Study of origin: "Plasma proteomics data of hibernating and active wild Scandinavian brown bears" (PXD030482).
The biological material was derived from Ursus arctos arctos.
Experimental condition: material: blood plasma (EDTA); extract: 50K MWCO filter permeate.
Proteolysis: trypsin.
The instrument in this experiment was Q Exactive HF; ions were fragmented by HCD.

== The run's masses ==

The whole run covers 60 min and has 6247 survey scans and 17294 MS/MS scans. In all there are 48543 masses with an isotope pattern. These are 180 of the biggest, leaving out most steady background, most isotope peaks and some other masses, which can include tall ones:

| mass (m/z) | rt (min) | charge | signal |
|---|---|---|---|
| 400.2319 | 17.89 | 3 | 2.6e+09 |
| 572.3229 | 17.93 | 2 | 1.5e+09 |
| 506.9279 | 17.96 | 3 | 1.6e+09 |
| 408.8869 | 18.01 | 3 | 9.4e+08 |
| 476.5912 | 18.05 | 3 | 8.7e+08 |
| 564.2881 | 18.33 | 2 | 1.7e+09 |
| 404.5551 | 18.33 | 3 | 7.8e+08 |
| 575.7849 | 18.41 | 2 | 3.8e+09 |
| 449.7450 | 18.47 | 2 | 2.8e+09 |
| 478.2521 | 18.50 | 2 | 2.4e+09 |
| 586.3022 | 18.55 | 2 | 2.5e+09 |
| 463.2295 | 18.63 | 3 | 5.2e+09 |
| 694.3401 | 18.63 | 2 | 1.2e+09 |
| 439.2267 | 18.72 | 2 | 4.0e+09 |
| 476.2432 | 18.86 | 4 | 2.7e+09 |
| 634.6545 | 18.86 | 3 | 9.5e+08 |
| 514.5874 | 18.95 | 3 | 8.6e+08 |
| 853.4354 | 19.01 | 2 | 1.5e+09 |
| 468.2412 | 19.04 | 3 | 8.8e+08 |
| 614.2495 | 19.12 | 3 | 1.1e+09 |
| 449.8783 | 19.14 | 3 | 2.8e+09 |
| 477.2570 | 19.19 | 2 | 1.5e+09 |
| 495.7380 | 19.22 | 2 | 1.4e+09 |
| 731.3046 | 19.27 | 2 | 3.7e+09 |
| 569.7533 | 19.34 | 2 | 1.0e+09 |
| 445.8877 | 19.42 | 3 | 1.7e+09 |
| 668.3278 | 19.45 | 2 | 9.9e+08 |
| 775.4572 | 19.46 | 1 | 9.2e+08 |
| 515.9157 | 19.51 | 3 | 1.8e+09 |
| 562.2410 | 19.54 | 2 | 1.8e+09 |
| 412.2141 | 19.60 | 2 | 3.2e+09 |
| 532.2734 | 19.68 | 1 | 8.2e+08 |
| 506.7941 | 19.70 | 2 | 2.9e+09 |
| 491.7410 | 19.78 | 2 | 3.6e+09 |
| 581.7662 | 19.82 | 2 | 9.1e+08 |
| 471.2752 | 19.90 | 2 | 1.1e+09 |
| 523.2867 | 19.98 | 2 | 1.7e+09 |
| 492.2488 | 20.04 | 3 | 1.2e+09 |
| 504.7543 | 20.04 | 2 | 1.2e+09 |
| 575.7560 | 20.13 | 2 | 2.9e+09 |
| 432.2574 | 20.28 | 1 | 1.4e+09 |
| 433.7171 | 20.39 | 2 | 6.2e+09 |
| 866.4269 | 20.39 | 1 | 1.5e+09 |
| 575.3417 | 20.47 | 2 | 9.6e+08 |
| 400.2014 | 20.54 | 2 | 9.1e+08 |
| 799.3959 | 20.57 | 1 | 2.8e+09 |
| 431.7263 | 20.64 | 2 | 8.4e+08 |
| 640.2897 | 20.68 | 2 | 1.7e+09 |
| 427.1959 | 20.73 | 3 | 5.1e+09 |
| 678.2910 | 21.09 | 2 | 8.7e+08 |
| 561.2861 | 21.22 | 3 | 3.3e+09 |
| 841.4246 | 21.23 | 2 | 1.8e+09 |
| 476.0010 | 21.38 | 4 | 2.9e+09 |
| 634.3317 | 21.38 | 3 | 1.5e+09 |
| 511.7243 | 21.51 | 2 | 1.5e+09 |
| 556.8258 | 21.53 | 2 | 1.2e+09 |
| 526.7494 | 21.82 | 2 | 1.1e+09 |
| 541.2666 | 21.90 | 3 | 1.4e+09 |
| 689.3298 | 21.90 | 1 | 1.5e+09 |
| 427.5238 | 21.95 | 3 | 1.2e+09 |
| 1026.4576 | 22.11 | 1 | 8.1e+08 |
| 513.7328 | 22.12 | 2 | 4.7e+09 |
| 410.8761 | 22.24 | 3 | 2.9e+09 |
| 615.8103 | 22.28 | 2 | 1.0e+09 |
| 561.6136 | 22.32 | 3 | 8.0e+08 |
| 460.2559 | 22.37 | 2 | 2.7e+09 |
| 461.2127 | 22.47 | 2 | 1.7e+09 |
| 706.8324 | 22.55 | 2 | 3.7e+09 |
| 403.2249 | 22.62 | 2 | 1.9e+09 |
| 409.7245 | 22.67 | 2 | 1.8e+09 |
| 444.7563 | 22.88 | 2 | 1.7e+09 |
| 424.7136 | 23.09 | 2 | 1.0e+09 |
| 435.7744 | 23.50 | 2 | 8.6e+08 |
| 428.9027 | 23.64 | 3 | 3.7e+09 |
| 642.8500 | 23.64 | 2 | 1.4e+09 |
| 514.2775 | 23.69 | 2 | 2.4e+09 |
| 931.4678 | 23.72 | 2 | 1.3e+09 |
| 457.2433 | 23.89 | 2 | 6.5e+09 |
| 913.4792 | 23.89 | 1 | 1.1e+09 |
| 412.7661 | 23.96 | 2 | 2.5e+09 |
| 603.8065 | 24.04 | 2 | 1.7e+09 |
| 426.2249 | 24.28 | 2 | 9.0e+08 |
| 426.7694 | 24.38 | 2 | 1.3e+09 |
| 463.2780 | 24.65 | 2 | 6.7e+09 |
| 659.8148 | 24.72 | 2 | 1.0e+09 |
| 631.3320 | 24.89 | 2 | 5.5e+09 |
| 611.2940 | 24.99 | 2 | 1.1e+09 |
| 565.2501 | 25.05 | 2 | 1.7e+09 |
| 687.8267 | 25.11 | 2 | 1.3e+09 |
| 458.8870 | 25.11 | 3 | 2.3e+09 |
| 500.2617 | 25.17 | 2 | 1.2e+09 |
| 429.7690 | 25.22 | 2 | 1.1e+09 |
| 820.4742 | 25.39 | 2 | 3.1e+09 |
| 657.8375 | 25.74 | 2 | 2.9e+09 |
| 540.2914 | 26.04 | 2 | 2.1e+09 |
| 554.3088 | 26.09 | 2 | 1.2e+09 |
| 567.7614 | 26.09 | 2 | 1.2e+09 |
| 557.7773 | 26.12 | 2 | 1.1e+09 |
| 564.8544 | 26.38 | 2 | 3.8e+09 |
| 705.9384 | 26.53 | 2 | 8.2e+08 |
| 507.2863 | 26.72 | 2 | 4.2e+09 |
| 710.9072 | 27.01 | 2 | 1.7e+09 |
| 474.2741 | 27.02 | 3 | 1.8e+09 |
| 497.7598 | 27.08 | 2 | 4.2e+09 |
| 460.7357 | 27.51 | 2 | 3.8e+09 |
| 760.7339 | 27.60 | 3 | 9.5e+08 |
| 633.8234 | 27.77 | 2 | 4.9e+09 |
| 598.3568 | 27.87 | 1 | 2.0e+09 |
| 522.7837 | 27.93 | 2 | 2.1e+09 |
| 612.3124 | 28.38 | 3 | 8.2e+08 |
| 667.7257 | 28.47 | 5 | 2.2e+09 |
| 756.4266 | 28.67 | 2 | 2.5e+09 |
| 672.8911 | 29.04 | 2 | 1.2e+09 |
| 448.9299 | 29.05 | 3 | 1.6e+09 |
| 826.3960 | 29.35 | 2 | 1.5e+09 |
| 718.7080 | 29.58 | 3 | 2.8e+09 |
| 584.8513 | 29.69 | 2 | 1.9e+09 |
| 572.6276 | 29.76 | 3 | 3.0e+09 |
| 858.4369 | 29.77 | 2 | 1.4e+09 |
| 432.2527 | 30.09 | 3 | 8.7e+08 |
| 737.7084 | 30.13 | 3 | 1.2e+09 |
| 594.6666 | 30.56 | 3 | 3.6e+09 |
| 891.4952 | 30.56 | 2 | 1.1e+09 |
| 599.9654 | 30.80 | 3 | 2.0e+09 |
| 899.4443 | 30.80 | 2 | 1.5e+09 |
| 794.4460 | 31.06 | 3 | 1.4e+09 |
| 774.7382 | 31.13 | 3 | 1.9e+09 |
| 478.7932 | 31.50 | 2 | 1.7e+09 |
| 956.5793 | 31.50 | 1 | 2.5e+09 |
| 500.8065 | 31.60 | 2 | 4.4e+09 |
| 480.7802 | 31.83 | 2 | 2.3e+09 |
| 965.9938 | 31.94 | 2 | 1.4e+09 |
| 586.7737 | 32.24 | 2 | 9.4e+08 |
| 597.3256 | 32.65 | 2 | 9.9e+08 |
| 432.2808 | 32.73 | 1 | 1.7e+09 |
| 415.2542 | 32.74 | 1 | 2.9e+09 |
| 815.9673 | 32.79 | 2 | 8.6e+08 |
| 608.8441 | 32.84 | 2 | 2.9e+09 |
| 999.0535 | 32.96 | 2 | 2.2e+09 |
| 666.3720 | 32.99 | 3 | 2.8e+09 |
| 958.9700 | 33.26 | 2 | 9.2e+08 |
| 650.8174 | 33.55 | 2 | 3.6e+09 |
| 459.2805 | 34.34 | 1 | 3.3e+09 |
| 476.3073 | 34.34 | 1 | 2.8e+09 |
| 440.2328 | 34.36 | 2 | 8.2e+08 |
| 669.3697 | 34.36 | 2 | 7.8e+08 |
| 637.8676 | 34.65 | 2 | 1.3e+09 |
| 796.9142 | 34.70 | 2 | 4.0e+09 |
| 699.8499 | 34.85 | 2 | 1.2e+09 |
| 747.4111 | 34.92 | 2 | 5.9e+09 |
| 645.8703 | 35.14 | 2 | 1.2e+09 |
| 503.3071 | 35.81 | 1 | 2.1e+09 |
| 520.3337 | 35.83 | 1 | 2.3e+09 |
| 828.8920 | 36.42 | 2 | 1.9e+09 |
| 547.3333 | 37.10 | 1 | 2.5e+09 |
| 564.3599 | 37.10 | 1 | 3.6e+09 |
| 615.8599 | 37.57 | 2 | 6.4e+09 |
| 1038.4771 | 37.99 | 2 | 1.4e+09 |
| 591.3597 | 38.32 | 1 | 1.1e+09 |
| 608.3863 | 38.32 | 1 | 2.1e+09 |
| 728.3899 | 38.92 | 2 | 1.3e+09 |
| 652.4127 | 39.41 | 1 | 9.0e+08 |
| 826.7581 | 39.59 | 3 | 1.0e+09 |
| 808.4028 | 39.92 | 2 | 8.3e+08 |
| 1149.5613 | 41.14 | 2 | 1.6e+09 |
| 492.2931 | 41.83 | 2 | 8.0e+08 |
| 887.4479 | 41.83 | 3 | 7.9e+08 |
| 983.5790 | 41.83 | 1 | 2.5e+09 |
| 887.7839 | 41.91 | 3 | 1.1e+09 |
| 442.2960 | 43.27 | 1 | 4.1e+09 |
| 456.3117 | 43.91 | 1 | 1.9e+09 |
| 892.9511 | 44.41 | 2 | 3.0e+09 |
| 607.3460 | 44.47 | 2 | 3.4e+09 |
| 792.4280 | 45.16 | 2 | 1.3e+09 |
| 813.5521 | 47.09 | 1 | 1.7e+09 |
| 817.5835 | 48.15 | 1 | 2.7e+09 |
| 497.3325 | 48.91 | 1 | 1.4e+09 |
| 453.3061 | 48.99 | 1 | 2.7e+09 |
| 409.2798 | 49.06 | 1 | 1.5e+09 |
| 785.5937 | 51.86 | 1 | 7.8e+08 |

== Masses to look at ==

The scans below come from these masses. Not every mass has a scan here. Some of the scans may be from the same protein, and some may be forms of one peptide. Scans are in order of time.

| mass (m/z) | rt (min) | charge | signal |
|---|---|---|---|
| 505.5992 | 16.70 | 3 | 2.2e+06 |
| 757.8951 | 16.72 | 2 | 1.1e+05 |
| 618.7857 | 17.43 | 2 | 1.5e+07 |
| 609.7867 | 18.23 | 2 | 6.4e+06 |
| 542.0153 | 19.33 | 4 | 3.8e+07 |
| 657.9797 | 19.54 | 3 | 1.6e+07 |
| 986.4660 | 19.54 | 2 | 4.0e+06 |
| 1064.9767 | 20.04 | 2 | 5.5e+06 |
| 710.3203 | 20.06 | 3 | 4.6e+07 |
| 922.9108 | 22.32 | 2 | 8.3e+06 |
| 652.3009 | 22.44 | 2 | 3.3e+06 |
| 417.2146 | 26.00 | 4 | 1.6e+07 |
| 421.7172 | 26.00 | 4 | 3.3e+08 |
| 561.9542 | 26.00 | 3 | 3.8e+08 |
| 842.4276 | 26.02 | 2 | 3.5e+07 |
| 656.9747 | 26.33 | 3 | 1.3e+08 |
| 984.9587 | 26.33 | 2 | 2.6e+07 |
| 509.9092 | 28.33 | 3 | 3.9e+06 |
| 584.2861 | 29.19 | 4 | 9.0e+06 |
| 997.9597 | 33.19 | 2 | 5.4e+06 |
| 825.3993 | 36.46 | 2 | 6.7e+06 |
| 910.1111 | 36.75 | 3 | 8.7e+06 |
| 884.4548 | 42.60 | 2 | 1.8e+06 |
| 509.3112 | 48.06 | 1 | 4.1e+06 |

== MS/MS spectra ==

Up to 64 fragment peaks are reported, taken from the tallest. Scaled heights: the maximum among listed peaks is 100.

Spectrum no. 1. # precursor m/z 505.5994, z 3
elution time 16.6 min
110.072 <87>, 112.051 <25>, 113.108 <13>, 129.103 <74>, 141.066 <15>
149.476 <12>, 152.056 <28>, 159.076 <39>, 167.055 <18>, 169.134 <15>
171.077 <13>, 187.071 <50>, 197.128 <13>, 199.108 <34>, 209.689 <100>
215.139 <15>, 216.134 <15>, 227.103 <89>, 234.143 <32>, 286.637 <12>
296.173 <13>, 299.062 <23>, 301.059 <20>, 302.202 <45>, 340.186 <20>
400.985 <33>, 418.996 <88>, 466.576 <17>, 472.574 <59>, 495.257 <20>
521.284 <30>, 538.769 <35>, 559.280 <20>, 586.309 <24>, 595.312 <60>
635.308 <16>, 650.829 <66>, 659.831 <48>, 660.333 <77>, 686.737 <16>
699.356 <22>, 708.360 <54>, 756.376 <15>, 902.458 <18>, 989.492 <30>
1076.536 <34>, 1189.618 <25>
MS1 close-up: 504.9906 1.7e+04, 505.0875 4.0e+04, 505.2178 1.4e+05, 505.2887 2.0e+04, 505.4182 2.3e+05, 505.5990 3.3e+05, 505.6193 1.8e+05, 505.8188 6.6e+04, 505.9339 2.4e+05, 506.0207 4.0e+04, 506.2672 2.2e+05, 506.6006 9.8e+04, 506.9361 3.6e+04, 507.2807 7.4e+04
Assignments: {"234.14": "y2+ +SK", "559.28": "y5+ +STH", "660.33": "y6+ +T", "902.46": "y9+ +GGK", "989.49": "y10+ +S", "495.26": "y10++", "1076.54": "y11+ +S", "538.77": "y11++", "1189.62": "y12+ +L", "595.31": "y12++", "659.83": "y13++ +E", "708.36": "y14++ +P", "472.57": "y14+++", "197.13": "b2+ +VP", "129.10": "y1-H2O+", "216.13": "y2-H2O+", "586.31": "y12-H2O++", "650.83": "y13-H2O++", "699.36": "y14-H2O++", "169.13": "a2+", "199.11": "internal-PE-CO", "227.10": "internal-PE", "340.19": "internal-PEL", "110.07": "immonium H"}
Call: VPELSSGGKTSTHSK
Certainty: 99%
Protein: Fibrinogen alpha chain (A0A452RFM8, Ursus americanus)

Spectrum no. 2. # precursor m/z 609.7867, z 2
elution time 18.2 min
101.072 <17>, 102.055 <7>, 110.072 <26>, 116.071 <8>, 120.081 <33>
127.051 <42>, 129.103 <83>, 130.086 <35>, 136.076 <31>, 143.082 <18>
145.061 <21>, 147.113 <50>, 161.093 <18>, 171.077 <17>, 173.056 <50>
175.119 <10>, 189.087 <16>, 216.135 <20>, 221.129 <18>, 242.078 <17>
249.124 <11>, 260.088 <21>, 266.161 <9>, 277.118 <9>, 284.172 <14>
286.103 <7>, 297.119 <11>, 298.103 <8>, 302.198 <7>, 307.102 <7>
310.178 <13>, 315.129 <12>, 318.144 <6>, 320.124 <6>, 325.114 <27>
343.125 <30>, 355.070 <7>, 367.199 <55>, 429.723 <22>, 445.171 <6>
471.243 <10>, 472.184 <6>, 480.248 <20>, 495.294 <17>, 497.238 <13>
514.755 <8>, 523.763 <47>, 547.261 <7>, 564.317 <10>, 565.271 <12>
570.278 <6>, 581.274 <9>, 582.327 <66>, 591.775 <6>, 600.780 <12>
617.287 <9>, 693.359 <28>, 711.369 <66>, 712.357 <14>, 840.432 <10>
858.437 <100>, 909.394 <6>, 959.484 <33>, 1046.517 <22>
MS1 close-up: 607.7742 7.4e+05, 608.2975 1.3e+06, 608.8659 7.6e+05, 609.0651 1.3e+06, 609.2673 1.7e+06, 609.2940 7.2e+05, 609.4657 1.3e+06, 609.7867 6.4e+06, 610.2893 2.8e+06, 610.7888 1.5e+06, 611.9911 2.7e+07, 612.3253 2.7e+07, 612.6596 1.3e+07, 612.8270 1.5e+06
Assignments: {"147.11": "y1+ +K", "310.18": "y2+ +Y", "367.20": "y3+ +G", "495.29": "y4+ +K", "582.33": "y5+ +S", "711.37": "y6+ +E", "858.44": "y7+ +F", "429.72": "y7++", "959.48": "y8+ +T", "480.25": "y8++", "1046.52": "y9+ +S", "523.76": "y9++", "581.27": "y10++ +D", "173.06": "b2+ +GD", "260.09": "b3+ +S", "909.39": "b9+", "129.10": "y1-H2O+", "130.09": "y1-NH3+", "564.32": "y5-H2O+", "693.36": "y6-H2O+", "840.43": "y7-H2O+", "471.24": "y8-H2O++", "514.76": "y9-H2O++", "242.08": "b3-H2O+", "343.13": "b4-H2O+", "145.06": "a2+", "600.78": "parent-H2O++", "161.09": "internal-ST-CO", "171.08": "internal-ST-H2O", "189.09": "internal-ST", "216.14": "internal-SK", "221.13": "internal-TF-CO", "249.12": "internal-TF", "277.12": "internal-FE", "102.06": "immonium E", "120.08": "immonium F", "136.08": "immonium Y"}
Call: GDSTFESKGYK
Certainty: 99%
Protein: Fibrinogen alpha chain (A0A452RFM8, Ursus americanus)

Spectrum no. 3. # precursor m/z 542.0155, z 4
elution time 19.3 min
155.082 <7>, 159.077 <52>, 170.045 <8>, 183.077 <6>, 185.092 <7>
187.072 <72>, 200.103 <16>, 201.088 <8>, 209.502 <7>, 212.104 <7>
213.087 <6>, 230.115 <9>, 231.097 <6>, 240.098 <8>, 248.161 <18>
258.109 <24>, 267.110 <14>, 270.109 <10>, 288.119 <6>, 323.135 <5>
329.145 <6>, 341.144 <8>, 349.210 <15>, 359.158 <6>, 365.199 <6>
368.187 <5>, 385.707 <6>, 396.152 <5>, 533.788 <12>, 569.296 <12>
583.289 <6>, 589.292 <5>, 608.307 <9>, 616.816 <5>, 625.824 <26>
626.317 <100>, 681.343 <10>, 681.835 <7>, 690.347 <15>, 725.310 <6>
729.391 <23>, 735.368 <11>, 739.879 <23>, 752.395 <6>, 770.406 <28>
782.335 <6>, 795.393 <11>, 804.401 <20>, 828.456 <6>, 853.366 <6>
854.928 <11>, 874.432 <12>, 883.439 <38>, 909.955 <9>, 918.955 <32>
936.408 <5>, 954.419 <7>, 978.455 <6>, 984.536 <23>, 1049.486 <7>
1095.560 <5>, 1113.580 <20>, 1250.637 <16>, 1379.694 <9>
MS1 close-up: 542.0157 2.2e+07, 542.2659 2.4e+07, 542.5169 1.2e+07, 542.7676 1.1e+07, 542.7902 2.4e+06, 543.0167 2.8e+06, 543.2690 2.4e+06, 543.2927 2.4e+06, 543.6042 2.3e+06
Assignments: nothing assigned
Call: unidentified

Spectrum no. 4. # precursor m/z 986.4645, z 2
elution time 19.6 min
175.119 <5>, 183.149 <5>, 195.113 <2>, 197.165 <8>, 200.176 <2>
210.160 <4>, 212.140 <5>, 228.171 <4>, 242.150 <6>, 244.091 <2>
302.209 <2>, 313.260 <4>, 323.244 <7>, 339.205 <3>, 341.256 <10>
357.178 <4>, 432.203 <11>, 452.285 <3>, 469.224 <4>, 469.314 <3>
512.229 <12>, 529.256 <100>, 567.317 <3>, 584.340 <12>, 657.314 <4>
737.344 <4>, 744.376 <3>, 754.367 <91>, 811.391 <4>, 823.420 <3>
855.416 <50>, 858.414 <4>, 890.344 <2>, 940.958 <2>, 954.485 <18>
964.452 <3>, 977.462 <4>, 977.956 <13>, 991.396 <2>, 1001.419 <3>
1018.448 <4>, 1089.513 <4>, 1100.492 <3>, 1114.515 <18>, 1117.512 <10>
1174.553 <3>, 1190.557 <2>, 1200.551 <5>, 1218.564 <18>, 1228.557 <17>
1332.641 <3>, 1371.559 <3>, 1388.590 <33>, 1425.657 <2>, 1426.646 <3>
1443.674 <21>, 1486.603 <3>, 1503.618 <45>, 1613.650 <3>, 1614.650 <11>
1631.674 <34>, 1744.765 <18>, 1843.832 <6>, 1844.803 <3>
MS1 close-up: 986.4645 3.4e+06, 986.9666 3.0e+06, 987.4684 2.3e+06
Assignments: {"175.12": "y1+ +R", "432.20": "y3+ +PC(+57.02)", "529.26": "y4+ +P", "657.31": "y5+ +Q", "754.37": "y6+ +P", "855.42": "y7+ +T", "954.49": "y8+ +V", "1114.52": "y9+ +C(+57.02)", "1228.56": "y10+ +N", "1388.59": "y11+ +C(+57.02)", "1503.62": "y12+ +D", "1631.67": "y13+ +Q", "1744.77": "y14+ +I", "1843.83": "y15+ +V", "228.17": "b2+ +KV", "341.26": "b3+ +I", "469.31": "b4+ +Q", "584.34": "b5+ +D", "744.38": "b6+ +C(+57.02)", "858.41": "b7+ +N", "1018.45": "b8+ +C(+57.02)", "1117.51": "b9+ +V", "1218.56": "b10+ +T", "1443.67": "b12+ +PQ", "512.23": "y4-NH3+", "737.34": "y6-NH3+", "1371.56": "y11-NH3+", "1614.65": "y13-NH3+", "210.16": "b2-H2O+", "323.24": "b3-H2O+", "452.29": "b4-NH3+", "567.32": "b5-NH3+", "1001.42": "b8-NH3+", "1100.49": "b9-NH3+", "1200.55": "b10-H2O+", "1425.66": "b12-H2O+", "1426.65": "b12-NH3+", "200.18": "a2+", "313.26": "a3+", "1089.51": "a9+", "977.46": "parent-H2O++", "977.96": "parent-NH3++", "195.11": "internal-PP", "242.15": "internal-IQ", "244.09": "internal-QD", "357.18": "internal-IQD"}
Call: KVIQDC(+57.02)NC(+57.02)VTPQPPC(+57.02)R
Certainty: 99%
Protein: Ig-like domain-containing protein (A0A452VK96, Ursus maritimus)

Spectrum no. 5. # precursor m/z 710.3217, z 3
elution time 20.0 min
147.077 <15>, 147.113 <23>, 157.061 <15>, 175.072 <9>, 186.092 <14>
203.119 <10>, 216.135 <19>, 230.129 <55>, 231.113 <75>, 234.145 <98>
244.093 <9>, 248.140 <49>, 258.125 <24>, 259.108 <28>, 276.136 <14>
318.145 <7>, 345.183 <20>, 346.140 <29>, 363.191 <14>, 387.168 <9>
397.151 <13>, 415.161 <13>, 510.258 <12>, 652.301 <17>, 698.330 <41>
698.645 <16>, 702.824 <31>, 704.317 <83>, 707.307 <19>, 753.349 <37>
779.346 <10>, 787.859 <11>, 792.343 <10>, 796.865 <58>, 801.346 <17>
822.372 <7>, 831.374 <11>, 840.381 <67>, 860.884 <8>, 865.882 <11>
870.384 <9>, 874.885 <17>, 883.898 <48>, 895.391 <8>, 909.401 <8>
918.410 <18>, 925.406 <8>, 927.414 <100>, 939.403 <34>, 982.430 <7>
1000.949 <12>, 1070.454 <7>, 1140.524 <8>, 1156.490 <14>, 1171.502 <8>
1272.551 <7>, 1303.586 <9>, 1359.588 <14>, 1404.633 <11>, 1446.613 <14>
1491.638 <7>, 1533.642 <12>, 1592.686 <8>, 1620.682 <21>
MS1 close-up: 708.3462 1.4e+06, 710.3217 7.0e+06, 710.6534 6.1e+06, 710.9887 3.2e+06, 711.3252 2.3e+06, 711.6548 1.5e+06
Assignments: {"147.11": "y1+ +K", "234.15": "y2+ +S", "363.19": "y3+ +E", "510.26": "y4+ +F", "698.33": "y6+ +ST", "870.38": "y8+ +GD", "1140.52": "y10+ +NR", "1303.59": "y11+ +Y", "652.30": "y11++", "1404.63": "y12+ +T", "702.82": "y12++", "753.35": "y13++ +T", "796.87": "y14++ +S", "840.38": "y15++ +S", "927.41": "y17++ +SS", "1000.95": "y18++ +F", "276.14": "b2+ +QF", "216.14": "y2-H2O+", "345.18": "y3-H2O+", "787.86": "y14-H2O++", "831.37": "y15-H2O++", "918.41": "y17-H2O++", "258.13": "b2-H2O+", "259.11": "b2-NH3+", "346.14": "b3-NH3+", "707.31": "b7-H2O+", "801.35": "b15-H2O++", "874.89": "b16-H2O++", "939.40": "b17-H2O++", "248.14": "a2+", "704.32": "parent-H2O+++", "147.08": "internal-SS-CO", "157.06": "internal-SS-H2O", "175.07": "internal-SS"}
Call: QFSSSSTTYNRGDSTFESK
Certainty: 99%
Protein: Fibrinogen alpha chain (A0A452RFM8, Ursus americanus)

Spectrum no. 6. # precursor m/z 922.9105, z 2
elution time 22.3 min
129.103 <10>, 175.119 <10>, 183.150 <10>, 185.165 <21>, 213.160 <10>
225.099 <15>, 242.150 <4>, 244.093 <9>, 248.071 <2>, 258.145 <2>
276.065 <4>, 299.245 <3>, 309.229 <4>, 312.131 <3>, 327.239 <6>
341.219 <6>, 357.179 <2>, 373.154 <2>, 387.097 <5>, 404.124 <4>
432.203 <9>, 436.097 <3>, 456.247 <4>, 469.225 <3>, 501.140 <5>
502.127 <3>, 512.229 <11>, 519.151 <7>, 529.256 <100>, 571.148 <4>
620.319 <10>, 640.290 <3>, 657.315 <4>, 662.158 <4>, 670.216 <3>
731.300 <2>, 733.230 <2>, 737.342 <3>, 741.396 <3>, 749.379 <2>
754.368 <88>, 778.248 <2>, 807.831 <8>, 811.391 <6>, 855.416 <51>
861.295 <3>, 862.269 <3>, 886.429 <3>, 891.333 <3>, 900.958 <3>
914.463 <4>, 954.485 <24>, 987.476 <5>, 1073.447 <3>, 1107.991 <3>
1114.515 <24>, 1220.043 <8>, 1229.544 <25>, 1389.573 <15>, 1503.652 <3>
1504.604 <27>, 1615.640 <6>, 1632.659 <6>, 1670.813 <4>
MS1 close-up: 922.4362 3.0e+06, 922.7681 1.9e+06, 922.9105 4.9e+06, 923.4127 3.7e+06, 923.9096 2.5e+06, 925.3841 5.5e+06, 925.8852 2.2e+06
Against scan 4, the neutral mass is about 127.11 Da lighter. Recurring here: that scan's y1+, y3+, y4+, y5+, y6+, y7+, y8+ and y9+. Moved by the same mass: that scan's b7+ to 731.30 (b6+ here), b8+ to 891.33 (b7+ here).
Assignments: {"175.12": "y1+ +R", "432.20": "y3+ +PC(+57.02)", "529.26": "y4+ +P", "657.32": "y5+ +Q", "754.37": "y6+ +P", "855.42": "y7+ +T", "954.49": "y8+ +V", "1114.52": "y9+ +C(+57.02)", "1229.54": "y10+ +N(+0.98)", "1389.57": "y11+ +C(+57.02)", "1504.60": "y12+ +D", "1632.66": "y13+ +Q", "213.16": "b2+ +VI", "341.22": "b3+ +Q", "456.25": "b4+ +D", "731.30": "b6+ +C(+57.02)N(+0.98)", "891.33": "b7+ +C(+57.02)", "512.23": "y4-NH3+", "640.29": "y5-NH3+", "737.34": "y6-NH3+", "1615.64": "y13-NH3+", "807.83": "y13-H2O++", "1073.45": "b9-H2O+", "185.17": "a2+", "242.15": "internal-IQ", "244.09": "internal-QD", "248.07": "internal-DC(+57.02)-CO", "276.07": "internal-DC(+57.02)", "357.18": "internal-IQD", "404.12": "internal-QDC(+57.02)", "436.10": "internal-C(+57.02)N(+0.98)C(+57.02)", "519.15": "internal-QDC(+57.02)N(+0.98)"}
Call: VIQDC(+57.02)N(+0.98)C(+57.02)VTPQPPC(+57.02)R
Certainty: 99%
Protein: Ig-like domain-containing protein (A0A452VK96, Ursus maritimus)

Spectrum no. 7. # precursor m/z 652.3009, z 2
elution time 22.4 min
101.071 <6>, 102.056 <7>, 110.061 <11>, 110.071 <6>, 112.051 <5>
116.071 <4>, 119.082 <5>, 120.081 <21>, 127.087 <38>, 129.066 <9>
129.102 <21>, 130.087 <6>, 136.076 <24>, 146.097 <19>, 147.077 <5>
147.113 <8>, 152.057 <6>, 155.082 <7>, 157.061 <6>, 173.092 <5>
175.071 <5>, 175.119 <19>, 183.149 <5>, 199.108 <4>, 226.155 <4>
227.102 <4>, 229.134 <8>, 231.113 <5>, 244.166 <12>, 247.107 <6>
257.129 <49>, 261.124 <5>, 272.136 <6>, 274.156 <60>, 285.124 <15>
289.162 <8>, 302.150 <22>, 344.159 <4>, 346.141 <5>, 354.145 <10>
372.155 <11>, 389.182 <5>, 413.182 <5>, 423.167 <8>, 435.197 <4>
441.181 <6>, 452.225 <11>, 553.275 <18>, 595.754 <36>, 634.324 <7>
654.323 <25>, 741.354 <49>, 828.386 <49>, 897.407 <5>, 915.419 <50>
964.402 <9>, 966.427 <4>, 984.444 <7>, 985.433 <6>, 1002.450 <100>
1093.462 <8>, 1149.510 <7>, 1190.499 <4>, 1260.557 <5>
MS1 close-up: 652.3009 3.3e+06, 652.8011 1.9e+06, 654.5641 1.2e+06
Assignments: {"175.12": "y1+ +R", "289.16": "y2+ +N", "452.23": "y3+ +Y", "553.28": "y4+ +T", "654.32": "y5+ +T", "741.35": "y6+ +S", "828.39": "y7+ +S", "915.42": "y8+ +S", "1002.45": "y9+ +S", "1149.51": "y10+ +F", "155.08": "b1+ +(+26.02)-Q", "302.15": "b2+ +F", "389.18": "b3+ +S", "272.14": "y2-NH3+", "435.20": "y3-NH3+", "897.41": "y8-H2O+", "984.44": "y9-H2O+", "285.12": "b2-NH3+", "372.16": "b3-NH3+", "127.09": "a1+", "274.16": "a2+", "147.08": "internal-SS-CO", "157.06": "internal-SS-H2O", "175.07": "internal-SS", "101.07": "immonium Q", "120.08": "immonium F", "136.08": "immonium Y"}
Call: (+26.02)-QFSSSSTTYNR
Certainty: 90%
Protein: Fibrinogen alpha chain (A0A452RFM8, Ursus americanus)

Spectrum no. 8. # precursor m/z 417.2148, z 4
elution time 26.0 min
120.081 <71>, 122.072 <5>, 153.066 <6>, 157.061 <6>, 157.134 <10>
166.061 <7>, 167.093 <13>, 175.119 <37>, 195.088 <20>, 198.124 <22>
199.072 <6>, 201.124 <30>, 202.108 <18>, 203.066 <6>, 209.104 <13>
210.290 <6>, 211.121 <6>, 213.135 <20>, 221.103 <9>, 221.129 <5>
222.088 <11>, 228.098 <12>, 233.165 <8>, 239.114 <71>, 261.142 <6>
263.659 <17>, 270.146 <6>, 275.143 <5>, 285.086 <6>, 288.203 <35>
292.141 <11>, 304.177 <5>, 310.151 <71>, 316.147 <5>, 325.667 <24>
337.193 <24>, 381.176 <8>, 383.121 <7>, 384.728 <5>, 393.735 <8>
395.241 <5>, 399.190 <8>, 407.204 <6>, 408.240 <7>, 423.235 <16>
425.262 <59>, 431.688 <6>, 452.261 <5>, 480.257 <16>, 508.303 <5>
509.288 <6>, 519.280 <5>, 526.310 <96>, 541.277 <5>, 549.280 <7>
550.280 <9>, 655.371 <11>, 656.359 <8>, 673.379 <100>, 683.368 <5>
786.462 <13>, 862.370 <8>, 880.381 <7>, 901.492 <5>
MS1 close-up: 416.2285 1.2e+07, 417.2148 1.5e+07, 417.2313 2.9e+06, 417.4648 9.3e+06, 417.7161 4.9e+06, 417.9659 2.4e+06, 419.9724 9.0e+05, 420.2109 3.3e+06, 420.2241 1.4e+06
Assignments: {"175.12": "y1+ +R", "288.20": "y2+ +L", "425.26": "y3+ +H", "213.14": "y3++", "526.31": "y4+ +T", "263.66": "y4++", "673.38": "y5+ +F", "337.19": "y5++", "786.46": "y6+ +I", "393.74": "y6++", "901.49": "y7+ +D", "550.28": "y9++ +ES(-18.01)", "239.11": "b2+ +TH", "310.15": "b3+ +A", "423.24": "b4+ +L", "480.26": "b5+ +G", "880.38": "b9+", "408.24": "y3-NH3+", "508.30": "y4-H2O+", "509.29": "y4-NH3+", "655.37": "y5-H2O+", "384.73": "y6-H2O++", "541.28": "y9-H2O++", "221.10": "b2-H2O+", "292.14": "b3-H2O+", "549.28": "b6-H2O+", "275.14": "b6-H2O++", "862.37": "b9-H2O+", "431.69": "b9-H2O++", "211.12": "a2+", "395.24": "a4+", "452.26": "a5+", "199.07": "internal-ES(-18.01)", "209.10": "internal-HA", "120.08": "immonium F"}
Call: THALGSES(-18.01)DIFTHLR
Certainty: 45%
Next best: THALGSE(-18.01)SDIFTHLR (confidence 15%); THALGS(-18.01)ESDIFTHLR (confidence 15%); THALGSESD(-18.01)IFTHLR (confidence 10%)
Positional isomers that this scan does not fully resolve.
Protein: Fibrinogen alpha chain (A0A452RFM8, Ursus americanus)

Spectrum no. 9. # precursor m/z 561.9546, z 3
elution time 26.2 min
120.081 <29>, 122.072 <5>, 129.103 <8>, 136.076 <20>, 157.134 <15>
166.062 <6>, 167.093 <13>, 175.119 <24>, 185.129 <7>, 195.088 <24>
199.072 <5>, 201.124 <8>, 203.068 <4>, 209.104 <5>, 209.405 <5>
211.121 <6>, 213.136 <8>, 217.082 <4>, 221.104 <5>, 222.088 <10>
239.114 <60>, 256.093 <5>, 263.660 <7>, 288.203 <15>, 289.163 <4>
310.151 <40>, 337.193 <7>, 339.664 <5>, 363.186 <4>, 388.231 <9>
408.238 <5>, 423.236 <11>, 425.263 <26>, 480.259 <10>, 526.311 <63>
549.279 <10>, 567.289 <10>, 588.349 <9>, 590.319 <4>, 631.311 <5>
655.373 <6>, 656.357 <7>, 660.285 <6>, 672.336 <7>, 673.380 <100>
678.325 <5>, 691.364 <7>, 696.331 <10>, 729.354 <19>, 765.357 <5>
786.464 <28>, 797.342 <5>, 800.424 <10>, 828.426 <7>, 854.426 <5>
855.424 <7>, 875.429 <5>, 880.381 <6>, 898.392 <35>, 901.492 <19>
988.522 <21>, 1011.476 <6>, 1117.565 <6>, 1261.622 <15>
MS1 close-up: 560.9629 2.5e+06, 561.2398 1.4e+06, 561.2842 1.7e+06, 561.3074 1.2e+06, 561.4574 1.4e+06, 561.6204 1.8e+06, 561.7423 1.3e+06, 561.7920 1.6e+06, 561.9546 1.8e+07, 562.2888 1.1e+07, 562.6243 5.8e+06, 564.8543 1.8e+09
Assignments: {"175.12": "y1+ +R", "288.20": "y2+ +L", "425.26": "y3+ +H", "213.14": "y3++", "526.31": "y4+ +T", "263.66": "y4++", "673.38": "y5+ +F", "337.19": "y5++", "786.46": "y6+ +I", "901.49": "y7+ +D", "988.52": "y8+ +S", "1117.57": "y9+ +E", "1261.62": "y11+ +GS", "631.31": "y11++", "239.11": "b2+ +TH", "310.15": "b3+ +A", "423.24": "b4+ +L", "480.26": "b5+ +G", "567.29": "b6+ +S", "696.33": "b7+ +E", "898.39": "b9+ +SD", "1011.48": "b10+ +I", "408.24": "y3-NH3+", "655.37": "y5-H2O+", "656.36": "y5-NH3+", "221.10": "b2-H2O+", "549.28": "b6-H2O+", "678.33": "b7-H2O+", "339.66": "b7-H2O++", "765.36": "b8-H2O+", "880.38": "b9-H2O+", "211.12": "a2+", "157.13": "internal-AL-CO", "185.13": "internal-AL", "199.07": "internal-SE-H2O", "203.07": "internal-SD", "209.10": "internal-HA", "217.08": "internal-SE", "120.08": "immonium F"}
Call: THALGSESDIFTHLR
Certainty: 99%
Protein: Fibrinogen alpha chain (A0A452RFM8, Ursus americanus)
Further peaks fit a co-eluting peptide: LRTEGDGVYTLNSEK [z=3] - y3+ 363.19, y5+ 590.32, b6+ 672.34, y6+ 691.36, b7+ 729.35, b8+ 828.43, y7+ 854.43

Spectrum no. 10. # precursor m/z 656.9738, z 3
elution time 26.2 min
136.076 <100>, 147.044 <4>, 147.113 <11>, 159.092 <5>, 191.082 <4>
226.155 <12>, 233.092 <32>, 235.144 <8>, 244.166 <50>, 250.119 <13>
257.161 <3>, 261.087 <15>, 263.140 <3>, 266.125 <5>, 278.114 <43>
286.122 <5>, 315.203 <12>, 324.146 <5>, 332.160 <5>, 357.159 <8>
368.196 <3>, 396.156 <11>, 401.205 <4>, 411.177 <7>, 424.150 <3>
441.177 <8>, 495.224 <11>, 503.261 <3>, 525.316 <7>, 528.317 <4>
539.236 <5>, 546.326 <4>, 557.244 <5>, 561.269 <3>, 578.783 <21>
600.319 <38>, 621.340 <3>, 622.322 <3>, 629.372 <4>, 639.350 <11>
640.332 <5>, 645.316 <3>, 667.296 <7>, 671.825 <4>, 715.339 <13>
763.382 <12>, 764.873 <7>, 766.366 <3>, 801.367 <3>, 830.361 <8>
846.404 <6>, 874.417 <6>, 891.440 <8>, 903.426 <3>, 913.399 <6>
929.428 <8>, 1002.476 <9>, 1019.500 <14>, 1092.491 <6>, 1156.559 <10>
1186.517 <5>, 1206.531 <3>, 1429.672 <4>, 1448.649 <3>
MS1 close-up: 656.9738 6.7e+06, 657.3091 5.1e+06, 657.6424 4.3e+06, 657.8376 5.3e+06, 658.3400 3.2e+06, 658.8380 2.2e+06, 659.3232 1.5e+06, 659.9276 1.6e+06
Assignments: {"147.11": "y1+ +K", "244.17": "y2+ +P", "315.20": "y3+ +A", "503.26": "y5+ +GM", "600.32": "y6+ +P", "763.38": "y7+ +Y", "891.44": "y8+ +Q", "1019.50": "y9+ +Q", "1156.56": "y10+ +H", "578.78": "y10++", "671.83": "y11++ +W", "1429.67": "y12+ +S", "715.34": "y12++", "764.87": "y13++ +V", "846.40": "y14++ +Y", "903.43": "y15++ +N", "278.11": "b2+ +YN", "441.18": "b3+ +Y", "1206.53": "b9+", "226.16": "y2-H2O+", "874.42": "y8-NH3+", "1002.48": "y9-NH3+", "261.09": "b2-NH3+", "424.15": "b3-NH3+", "1448.65": "b11-H2O+", "250.12": "a2+", "235.14": "internal-YV-CO", "263.14": "internal-YV", "266.13": "internal-HQ", "286.12": "internal-PGM", "324.15": "internal-WH", "357.16": "internal-PGMA", "411.18": "internal-SWH", "539.24": "internal-SWHQ", "557.24": "internal-HQQY", "136.08": "immonium Y", "159.09": "immonium W"}
Call: YNYVSWHQQYPGMAPK
Certainty: 99%
Protein: Ig-like domain-containing protein (A0A452U3X5, Ursus maritimus)

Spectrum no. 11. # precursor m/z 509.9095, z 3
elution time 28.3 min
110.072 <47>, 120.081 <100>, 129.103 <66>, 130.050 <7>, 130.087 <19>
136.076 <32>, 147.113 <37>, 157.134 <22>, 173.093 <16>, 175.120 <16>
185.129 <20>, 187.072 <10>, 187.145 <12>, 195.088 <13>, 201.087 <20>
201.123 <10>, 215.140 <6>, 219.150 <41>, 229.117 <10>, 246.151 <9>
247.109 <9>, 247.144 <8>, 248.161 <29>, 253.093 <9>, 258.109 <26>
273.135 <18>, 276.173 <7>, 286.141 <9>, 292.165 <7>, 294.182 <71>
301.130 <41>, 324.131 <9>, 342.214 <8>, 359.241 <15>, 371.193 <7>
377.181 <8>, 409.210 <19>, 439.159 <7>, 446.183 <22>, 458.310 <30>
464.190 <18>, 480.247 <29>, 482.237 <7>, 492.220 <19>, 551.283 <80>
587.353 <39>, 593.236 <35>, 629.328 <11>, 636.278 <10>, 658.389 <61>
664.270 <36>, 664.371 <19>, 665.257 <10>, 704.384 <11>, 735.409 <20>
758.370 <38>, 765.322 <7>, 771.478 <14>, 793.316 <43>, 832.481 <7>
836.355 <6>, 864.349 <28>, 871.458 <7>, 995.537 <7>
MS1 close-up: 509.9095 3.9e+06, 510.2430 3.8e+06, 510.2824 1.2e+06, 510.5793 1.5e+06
Assignments: {"147.11": "y1+ +K", "294.18": "y2+ +F", "409.21": "y3+ +D", "480.25": "y4+ +A", "551.28": "y5+ +A", "664.37": "y6+ +L", "735.41": "y7+ +A", "301.13": "b2+ +HY", "464.19": "b3+ +Y", "593.24": "b4+ +E", "664.27": "b5+ +A", "793.32": "b6+ +E", "864.35": "b7+ +A", "129.10": "y1-H2O+", "130.09": "y1-NH3+", "276.17": "y2-H2O+", "446.18": "b3-H2O+", "273.14": "a2+", "636.28": "a5+", "765.32": "a6+", "836.36": "a7+", "157.13": "internal-AL-CO", "173.09": "internal-EA-CO", "185.13": "internal-AL", "187.07": "internal-AD", "201.09": "internal-EA", "258.11": "internal-AAD", "371.19": "internal-LAAD", "110.07": "immonium H", "120.08": "immonium F", "136.08": "immonium Y"}
Call: HYYEAEALAADFK
Certainty: 99%
Protein: Corticosteroid-binding globulin (Serpina6, B2D1U1, Ursus arctos)

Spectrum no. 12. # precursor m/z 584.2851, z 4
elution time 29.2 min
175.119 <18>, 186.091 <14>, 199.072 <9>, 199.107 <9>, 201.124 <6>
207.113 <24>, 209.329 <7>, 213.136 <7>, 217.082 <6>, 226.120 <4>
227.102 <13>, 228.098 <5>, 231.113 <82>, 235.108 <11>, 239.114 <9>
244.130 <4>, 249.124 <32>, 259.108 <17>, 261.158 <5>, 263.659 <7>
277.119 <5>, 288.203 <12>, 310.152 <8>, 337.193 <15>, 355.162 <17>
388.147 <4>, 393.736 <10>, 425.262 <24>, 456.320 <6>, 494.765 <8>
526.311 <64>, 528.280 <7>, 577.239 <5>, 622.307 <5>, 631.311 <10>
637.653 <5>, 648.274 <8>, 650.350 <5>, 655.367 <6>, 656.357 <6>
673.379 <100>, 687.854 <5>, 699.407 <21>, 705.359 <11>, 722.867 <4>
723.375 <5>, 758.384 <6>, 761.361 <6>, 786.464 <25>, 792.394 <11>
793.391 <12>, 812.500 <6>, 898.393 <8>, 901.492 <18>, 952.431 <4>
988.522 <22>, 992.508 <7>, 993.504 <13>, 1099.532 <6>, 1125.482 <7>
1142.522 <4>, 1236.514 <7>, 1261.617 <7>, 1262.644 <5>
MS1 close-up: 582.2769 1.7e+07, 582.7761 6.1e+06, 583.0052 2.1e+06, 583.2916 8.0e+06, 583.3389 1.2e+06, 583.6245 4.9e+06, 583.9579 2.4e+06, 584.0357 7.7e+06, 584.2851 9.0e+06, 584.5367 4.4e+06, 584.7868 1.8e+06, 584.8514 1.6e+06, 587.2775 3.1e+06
Assignments: {"175.12": "y1+ +R", "288.20": "y2+ +L", "425.26": "y3+ +H", "213.14": "y3++", "526.31": "y4+ +T", "263.66": "y4++", "673.38": "y5+ +F", "337.19": "y5++", "786.46": "y6+ +I", "393.74": "y6++", "901.49": "y7+ +D", "988.52": "y8+ +S", "494.77": "y8++", "1261.62": "y11+ +GSE", "631.31": "y11++", "687.85": "y12++ +L", "723.38": "y13++ +A", "277.12": "b2+ +EF", "655.37": "y5-H2O+", "656.36": "y5-NH3+", "622.31": "y11-H2O++", "259.11": "b2-H2O+", "388.15": "b3-H2O+", "249.12": "a2+", "199.07": "internal-ES-H2O", "217.08": "internal-ES", "239.11": "internal-TH", "310.15": "internal-THA"}
Call: EFESRTHALGSESDIFTHLR with an M+2 precursor
Certainty: 90%
Protein: Fibrinogen alpha chain (A0A452RFM8, Ursus americanus)

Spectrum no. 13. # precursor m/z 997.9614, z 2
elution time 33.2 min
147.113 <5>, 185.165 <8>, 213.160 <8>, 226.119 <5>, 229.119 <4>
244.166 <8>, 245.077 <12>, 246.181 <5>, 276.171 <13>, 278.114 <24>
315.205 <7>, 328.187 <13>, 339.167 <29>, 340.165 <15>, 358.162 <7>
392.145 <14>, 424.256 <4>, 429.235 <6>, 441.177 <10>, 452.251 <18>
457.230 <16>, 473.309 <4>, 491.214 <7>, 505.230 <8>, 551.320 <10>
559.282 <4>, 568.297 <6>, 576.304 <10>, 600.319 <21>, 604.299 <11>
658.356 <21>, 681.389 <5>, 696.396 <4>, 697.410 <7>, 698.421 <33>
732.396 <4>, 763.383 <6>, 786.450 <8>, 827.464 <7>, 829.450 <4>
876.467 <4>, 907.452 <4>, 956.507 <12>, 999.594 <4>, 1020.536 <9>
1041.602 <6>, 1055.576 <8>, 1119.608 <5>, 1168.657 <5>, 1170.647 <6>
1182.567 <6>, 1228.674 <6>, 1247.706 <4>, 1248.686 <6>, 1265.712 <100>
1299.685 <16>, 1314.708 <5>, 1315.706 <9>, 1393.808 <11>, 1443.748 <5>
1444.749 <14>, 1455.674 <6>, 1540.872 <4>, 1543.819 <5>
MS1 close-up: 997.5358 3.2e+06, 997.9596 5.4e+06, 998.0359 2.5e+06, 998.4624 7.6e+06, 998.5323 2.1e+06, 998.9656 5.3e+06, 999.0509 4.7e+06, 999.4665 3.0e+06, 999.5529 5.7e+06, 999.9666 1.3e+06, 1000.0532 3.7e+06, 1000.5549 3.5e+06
Assignments: {"147.11": "y1+ +K", "244.17": "y2+ +P", "315.21": "y3+ +A", "600.32": "y6+ +PGM", "763.38": "y7+ +Y", "1182.57": "y10+ +YQQ", "1455.67": "y12+ +SW", "278.11": "b2+ +YN", "441.18": "b3+ +Y"}
Call: YNYVSWYQQYPGMAPK
Certainty: 90%
Protein: a variant or close relative of Ig-like domain-containing protein (A0A452U3X5, Ursus maritimus)

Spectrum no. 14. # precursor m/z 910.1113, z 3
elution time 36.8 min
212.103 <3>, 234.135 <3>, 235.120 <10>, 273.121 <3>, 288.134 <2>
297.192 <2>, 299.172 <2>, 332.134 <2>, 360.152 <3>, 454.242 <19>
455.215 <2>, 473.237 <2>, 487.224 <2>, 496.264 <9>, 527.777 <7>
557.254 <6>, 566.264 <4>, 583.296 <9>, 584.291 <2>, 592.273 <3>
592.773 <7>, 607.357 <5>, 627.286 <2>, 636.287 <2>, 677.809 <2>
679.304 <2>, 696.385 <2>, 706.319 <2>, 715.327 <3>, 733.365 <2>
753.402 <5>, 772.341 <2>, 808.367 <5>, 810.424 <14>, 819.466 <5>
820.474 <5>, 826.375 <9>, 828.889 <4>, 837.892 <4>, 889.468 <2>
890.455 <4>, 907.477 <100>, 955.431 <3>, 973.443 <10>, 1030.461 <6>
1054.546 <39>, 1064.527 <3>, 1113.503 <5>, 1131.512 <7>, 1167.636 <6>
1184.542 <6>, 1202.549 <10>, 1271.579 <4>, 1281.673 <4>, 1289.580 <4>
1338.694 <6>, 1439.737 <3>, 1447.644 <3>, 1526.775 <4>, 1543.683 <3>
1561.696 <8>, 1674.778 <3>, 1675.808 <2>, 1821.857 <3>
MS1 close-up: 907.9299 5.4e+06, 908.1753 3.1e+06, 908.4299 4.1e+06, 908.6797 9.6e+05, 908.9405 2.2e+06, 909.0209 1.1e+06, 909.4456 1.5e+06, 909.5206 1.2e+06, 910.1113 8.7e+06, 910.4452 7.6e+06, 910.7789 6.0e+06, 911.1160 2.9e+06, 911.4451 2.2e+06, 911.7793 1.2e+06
Assignments: {"496.26": "y4+", "583.30": "y5+ +S", "696.39": "y6+ +L", "753.40": "y7+ +G", "810.42": "y8+ +G", "907.48": "y9+ +P", "454.24": "y9++", "1054.55": "y10+ +F", "527.78": "y10++", "1167.64": "y11+ +I", "1281.67": "y12+ +N", "1338.69": "y13+ +G", "1439.74": "y14+ +T", "1526.78": "y15+ +S", "235.12": "b2+ +HP", "592.27": "b5+ +DLE", "679.30": "b6+ +S", "826.38": "b7+ +F", "973.44": "b8+ +F", "487.22": "b8++", "1030.46": "b9+ +G", "1131.51": "b10+ +T", "566.26": "b10++", "1202.55": "b11+ +A", "1289.58": "b12+ +S", "1447.64": "b14+ +TG", "1561.70": "b15+ +N", "1674.78": "b16+ +I", "837.89": "b16++", "1821.86": "b17+ +F", "889.47": "y9-H2O+", "890.46": "y9-NH3+", "332.13": "b3-H2O+", "808.37": "b7-H2O+", "955.43": "b8-H2O+", "1113.50": "b10-H2O+", "557.25": "b10-H2O++", "1184.54": "b11-H2O+", "592.77": "b11-H2O++", "1271.58": "b12-H2O+", "636.29": "b12-H2O++", "715.33": "b14-H2O++", "1543.68": "b15-H2O+", "772.34": "b15-H2O++", "828.89": "b16-H2O++", "212.10": "internal-PGG", "273.12": "internal-TGN", "360.15": "internal-STGN", "455.22": "internal-PDLE"}
Call: HPDLESFFGTASTGNIFPGGLSPSHR
Certainty: 99%
Protein: Fibrinogen alpha chain (A0A452RFM8, Ursus americanus)

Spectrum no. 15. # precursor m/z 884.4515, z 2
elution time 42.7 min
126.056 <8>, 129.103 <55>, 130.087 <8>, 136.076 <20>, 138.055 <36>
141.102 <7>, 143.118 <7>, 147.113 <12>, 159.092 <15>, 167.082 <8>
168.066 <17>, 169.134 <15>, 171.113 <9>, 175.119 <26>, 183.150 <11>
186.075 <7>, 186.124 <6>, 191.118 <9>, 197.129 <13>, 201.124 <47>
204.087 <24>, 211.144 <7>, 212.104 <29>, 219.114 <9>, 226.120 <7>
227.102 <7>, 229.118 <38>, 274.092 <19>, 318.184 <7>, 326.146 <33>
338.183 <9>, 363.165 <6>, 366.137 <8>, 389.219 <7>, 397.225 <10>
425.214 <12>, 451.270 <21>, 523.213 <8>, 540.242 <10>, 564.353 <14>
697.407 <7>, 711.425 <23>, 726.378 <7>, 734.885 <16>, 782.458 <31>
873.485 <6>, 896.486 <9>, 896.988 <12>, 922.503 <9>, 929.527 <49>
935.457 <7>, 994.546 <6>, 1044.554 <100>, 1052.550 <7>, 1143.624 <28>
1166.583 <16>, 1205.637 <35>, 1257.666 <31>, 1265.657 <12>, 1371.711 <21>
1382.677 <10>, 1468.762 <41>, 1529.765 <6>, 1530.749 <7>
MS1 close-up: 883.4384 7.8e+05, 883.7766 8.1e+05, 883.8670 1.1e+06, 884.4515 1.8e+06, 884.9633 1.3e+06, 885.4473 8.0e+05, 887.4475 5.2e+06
Assignments: {"175.12": "y1+ +R", "338.18": "y2+ +Y", "451.27": "y3+ +L", "564.35": "y4+ +I", "711.43": "y5+ +F", "782.46": "y6+ +A", "929.53": "y7+ +F", "1044.55": "y8+ +D", "1143.62": "y9+ +V", "1257.67": "y10+ +N", "1371.71": "y11+ +N", "1468.76": "y12+ +P", "734.89": "y12++", "229.12": "b2+ +DL", "726.38": "y12-NH3++", "201.12": "a2+", "191.12": "internal-FA-CO", "212.10": "internal-PN", "219.11": "internal-FA", "326.15": "internal-PNN", "425.21": "internal-PNNV", "540.24": "internal-PNNVD", "136.08": "immonium Y"}
Call: DLAPNNVDFAFILYR
Certainty: 90%
Protein: Corticosteroid-binding globulin (Serpina6, B2D1U1, Ursus arctos)

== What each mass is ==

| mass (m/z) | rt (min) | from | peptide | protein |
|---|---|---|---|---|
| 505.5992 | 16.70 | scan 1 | VPELSSGGKTSTHSK | Fibrinogen alpha chain (A0A452RFM8) |
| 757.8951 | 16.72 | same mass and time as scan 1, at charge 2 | VPELSSGGKTSTHSK | Fibrinogen alpha chain (A0A452RFM8) |
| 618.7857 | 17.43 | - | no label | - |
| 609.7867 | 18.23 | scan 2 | GDSTFESKGYK | Fibrinogen alpha chain (A0A452RFM8) |
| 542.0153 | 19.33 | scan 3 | no label | - |
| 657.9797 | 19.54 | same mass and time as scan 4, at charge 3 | KVIQDC(+57.02)NC(+57.02)VTPQPPC(+57.02)R | Ig-like domain-containing protein (A0A452VK96) |
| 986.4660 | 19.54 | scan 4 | KVIQDC(+57.02)NC(+57.02)VTPQPPC(+57.02)R | Ig-like domain-containing protein (A0A452VK96) |
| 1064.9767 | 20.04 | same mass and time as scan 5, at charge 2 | QFSSSSTTYNRGDSTFESK | Fibrinogen alpha chain (A0A452RFM8) |
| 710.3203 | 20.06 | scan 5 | QFSSSSTTYNRGDSTFESK | Fibrinogen alpha chain (A0A452RFM8) |
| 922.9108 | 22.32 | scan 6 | VIQDC(+57.02)N(+0.98)C(+57.02)VTPQPPC(+57.02)R | Ig-like domain-containing protein (A0A452VK96) |
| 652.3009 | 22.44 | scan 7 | (+26.02)-QFSSSSTTYNR | Fibrinogen alpha chain (A0A452RFM8) |
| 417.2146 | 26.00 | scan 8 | THALGSES(-18.01)DIFTHLR (site uncertain) | Fibrinogen alpha chain (A0A452RFM8) |
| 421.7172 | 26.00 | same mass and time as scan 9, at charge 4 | THALGSESDIFTHLR | Fibrinogen alpha chain (A0A452RFM8) |
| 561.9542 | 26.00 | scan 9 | THALGSESDIFTHLR | Fibrinogen alpha chain (A0A452RFM8) |
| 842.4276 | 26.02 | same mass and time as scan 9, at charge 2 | THALGSESDIFTHLR | Fibrinogen alpha chain (A0A452RFM8) |
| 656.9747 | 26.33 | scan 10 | YNYVSWHQQYPGMAPK | Ig-like domain-containing protein (A0A452U3X5) |
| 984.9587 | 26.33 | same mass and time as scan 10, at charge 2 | YNYVSWHQQYPGMAPK | Ig-like domain-containing protein (A0A452U3X5) |
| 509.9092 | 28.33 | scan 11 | HYYEAEALAADFK | Serpina6 |
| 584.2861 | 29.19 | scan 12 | EFESRTHALGSESDIFTHLR with an M+2 precursor | Fibrinogen alpha chain (A0A452RFM8) |
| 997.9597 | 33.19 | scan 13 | YNYVSWYQQYPGMAPK | a variant or close relative of Ig-like domain-containing protein (A0A452U3X5) |
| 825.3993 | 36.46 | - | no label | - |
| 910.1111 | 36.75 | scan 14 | HPDLESFFGTASTGNIFPGGLSPSHR | Fibrinogen alpha chain (A0A452RFM8) |
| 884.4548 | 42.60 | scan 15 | DLAPNNVDFAFILYR | Serpina6 |
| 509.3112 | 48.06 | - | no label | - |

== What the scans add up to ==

- Scans 1, 2, 5, 7, 8, 9, 12 and 14: 7 peptides of Fibrinogen alpha chain (A0A452RFM8, Ursus americanus). These scans cover residues 709-791 of its 1064 residues.
- Scans 4 and 6: 2 peptides of Ig-like domain-containing protein (A0A452VK96, Ursus maritimus). These scans cover residues 90-105 of its 391 residues.
- Scans 10 and 13: 2 peptides of Ig-like domain-containing protein (A0A452U3X5, Ursus maritimus) or of its close relatives.
- Scans 11 and 15: 2 peptides of Corticosteroid-binding globulin (Serpina6, B2D1U1, Ursus arctos). These scans cover residues 37-51 and 149-161 of its 405 residues.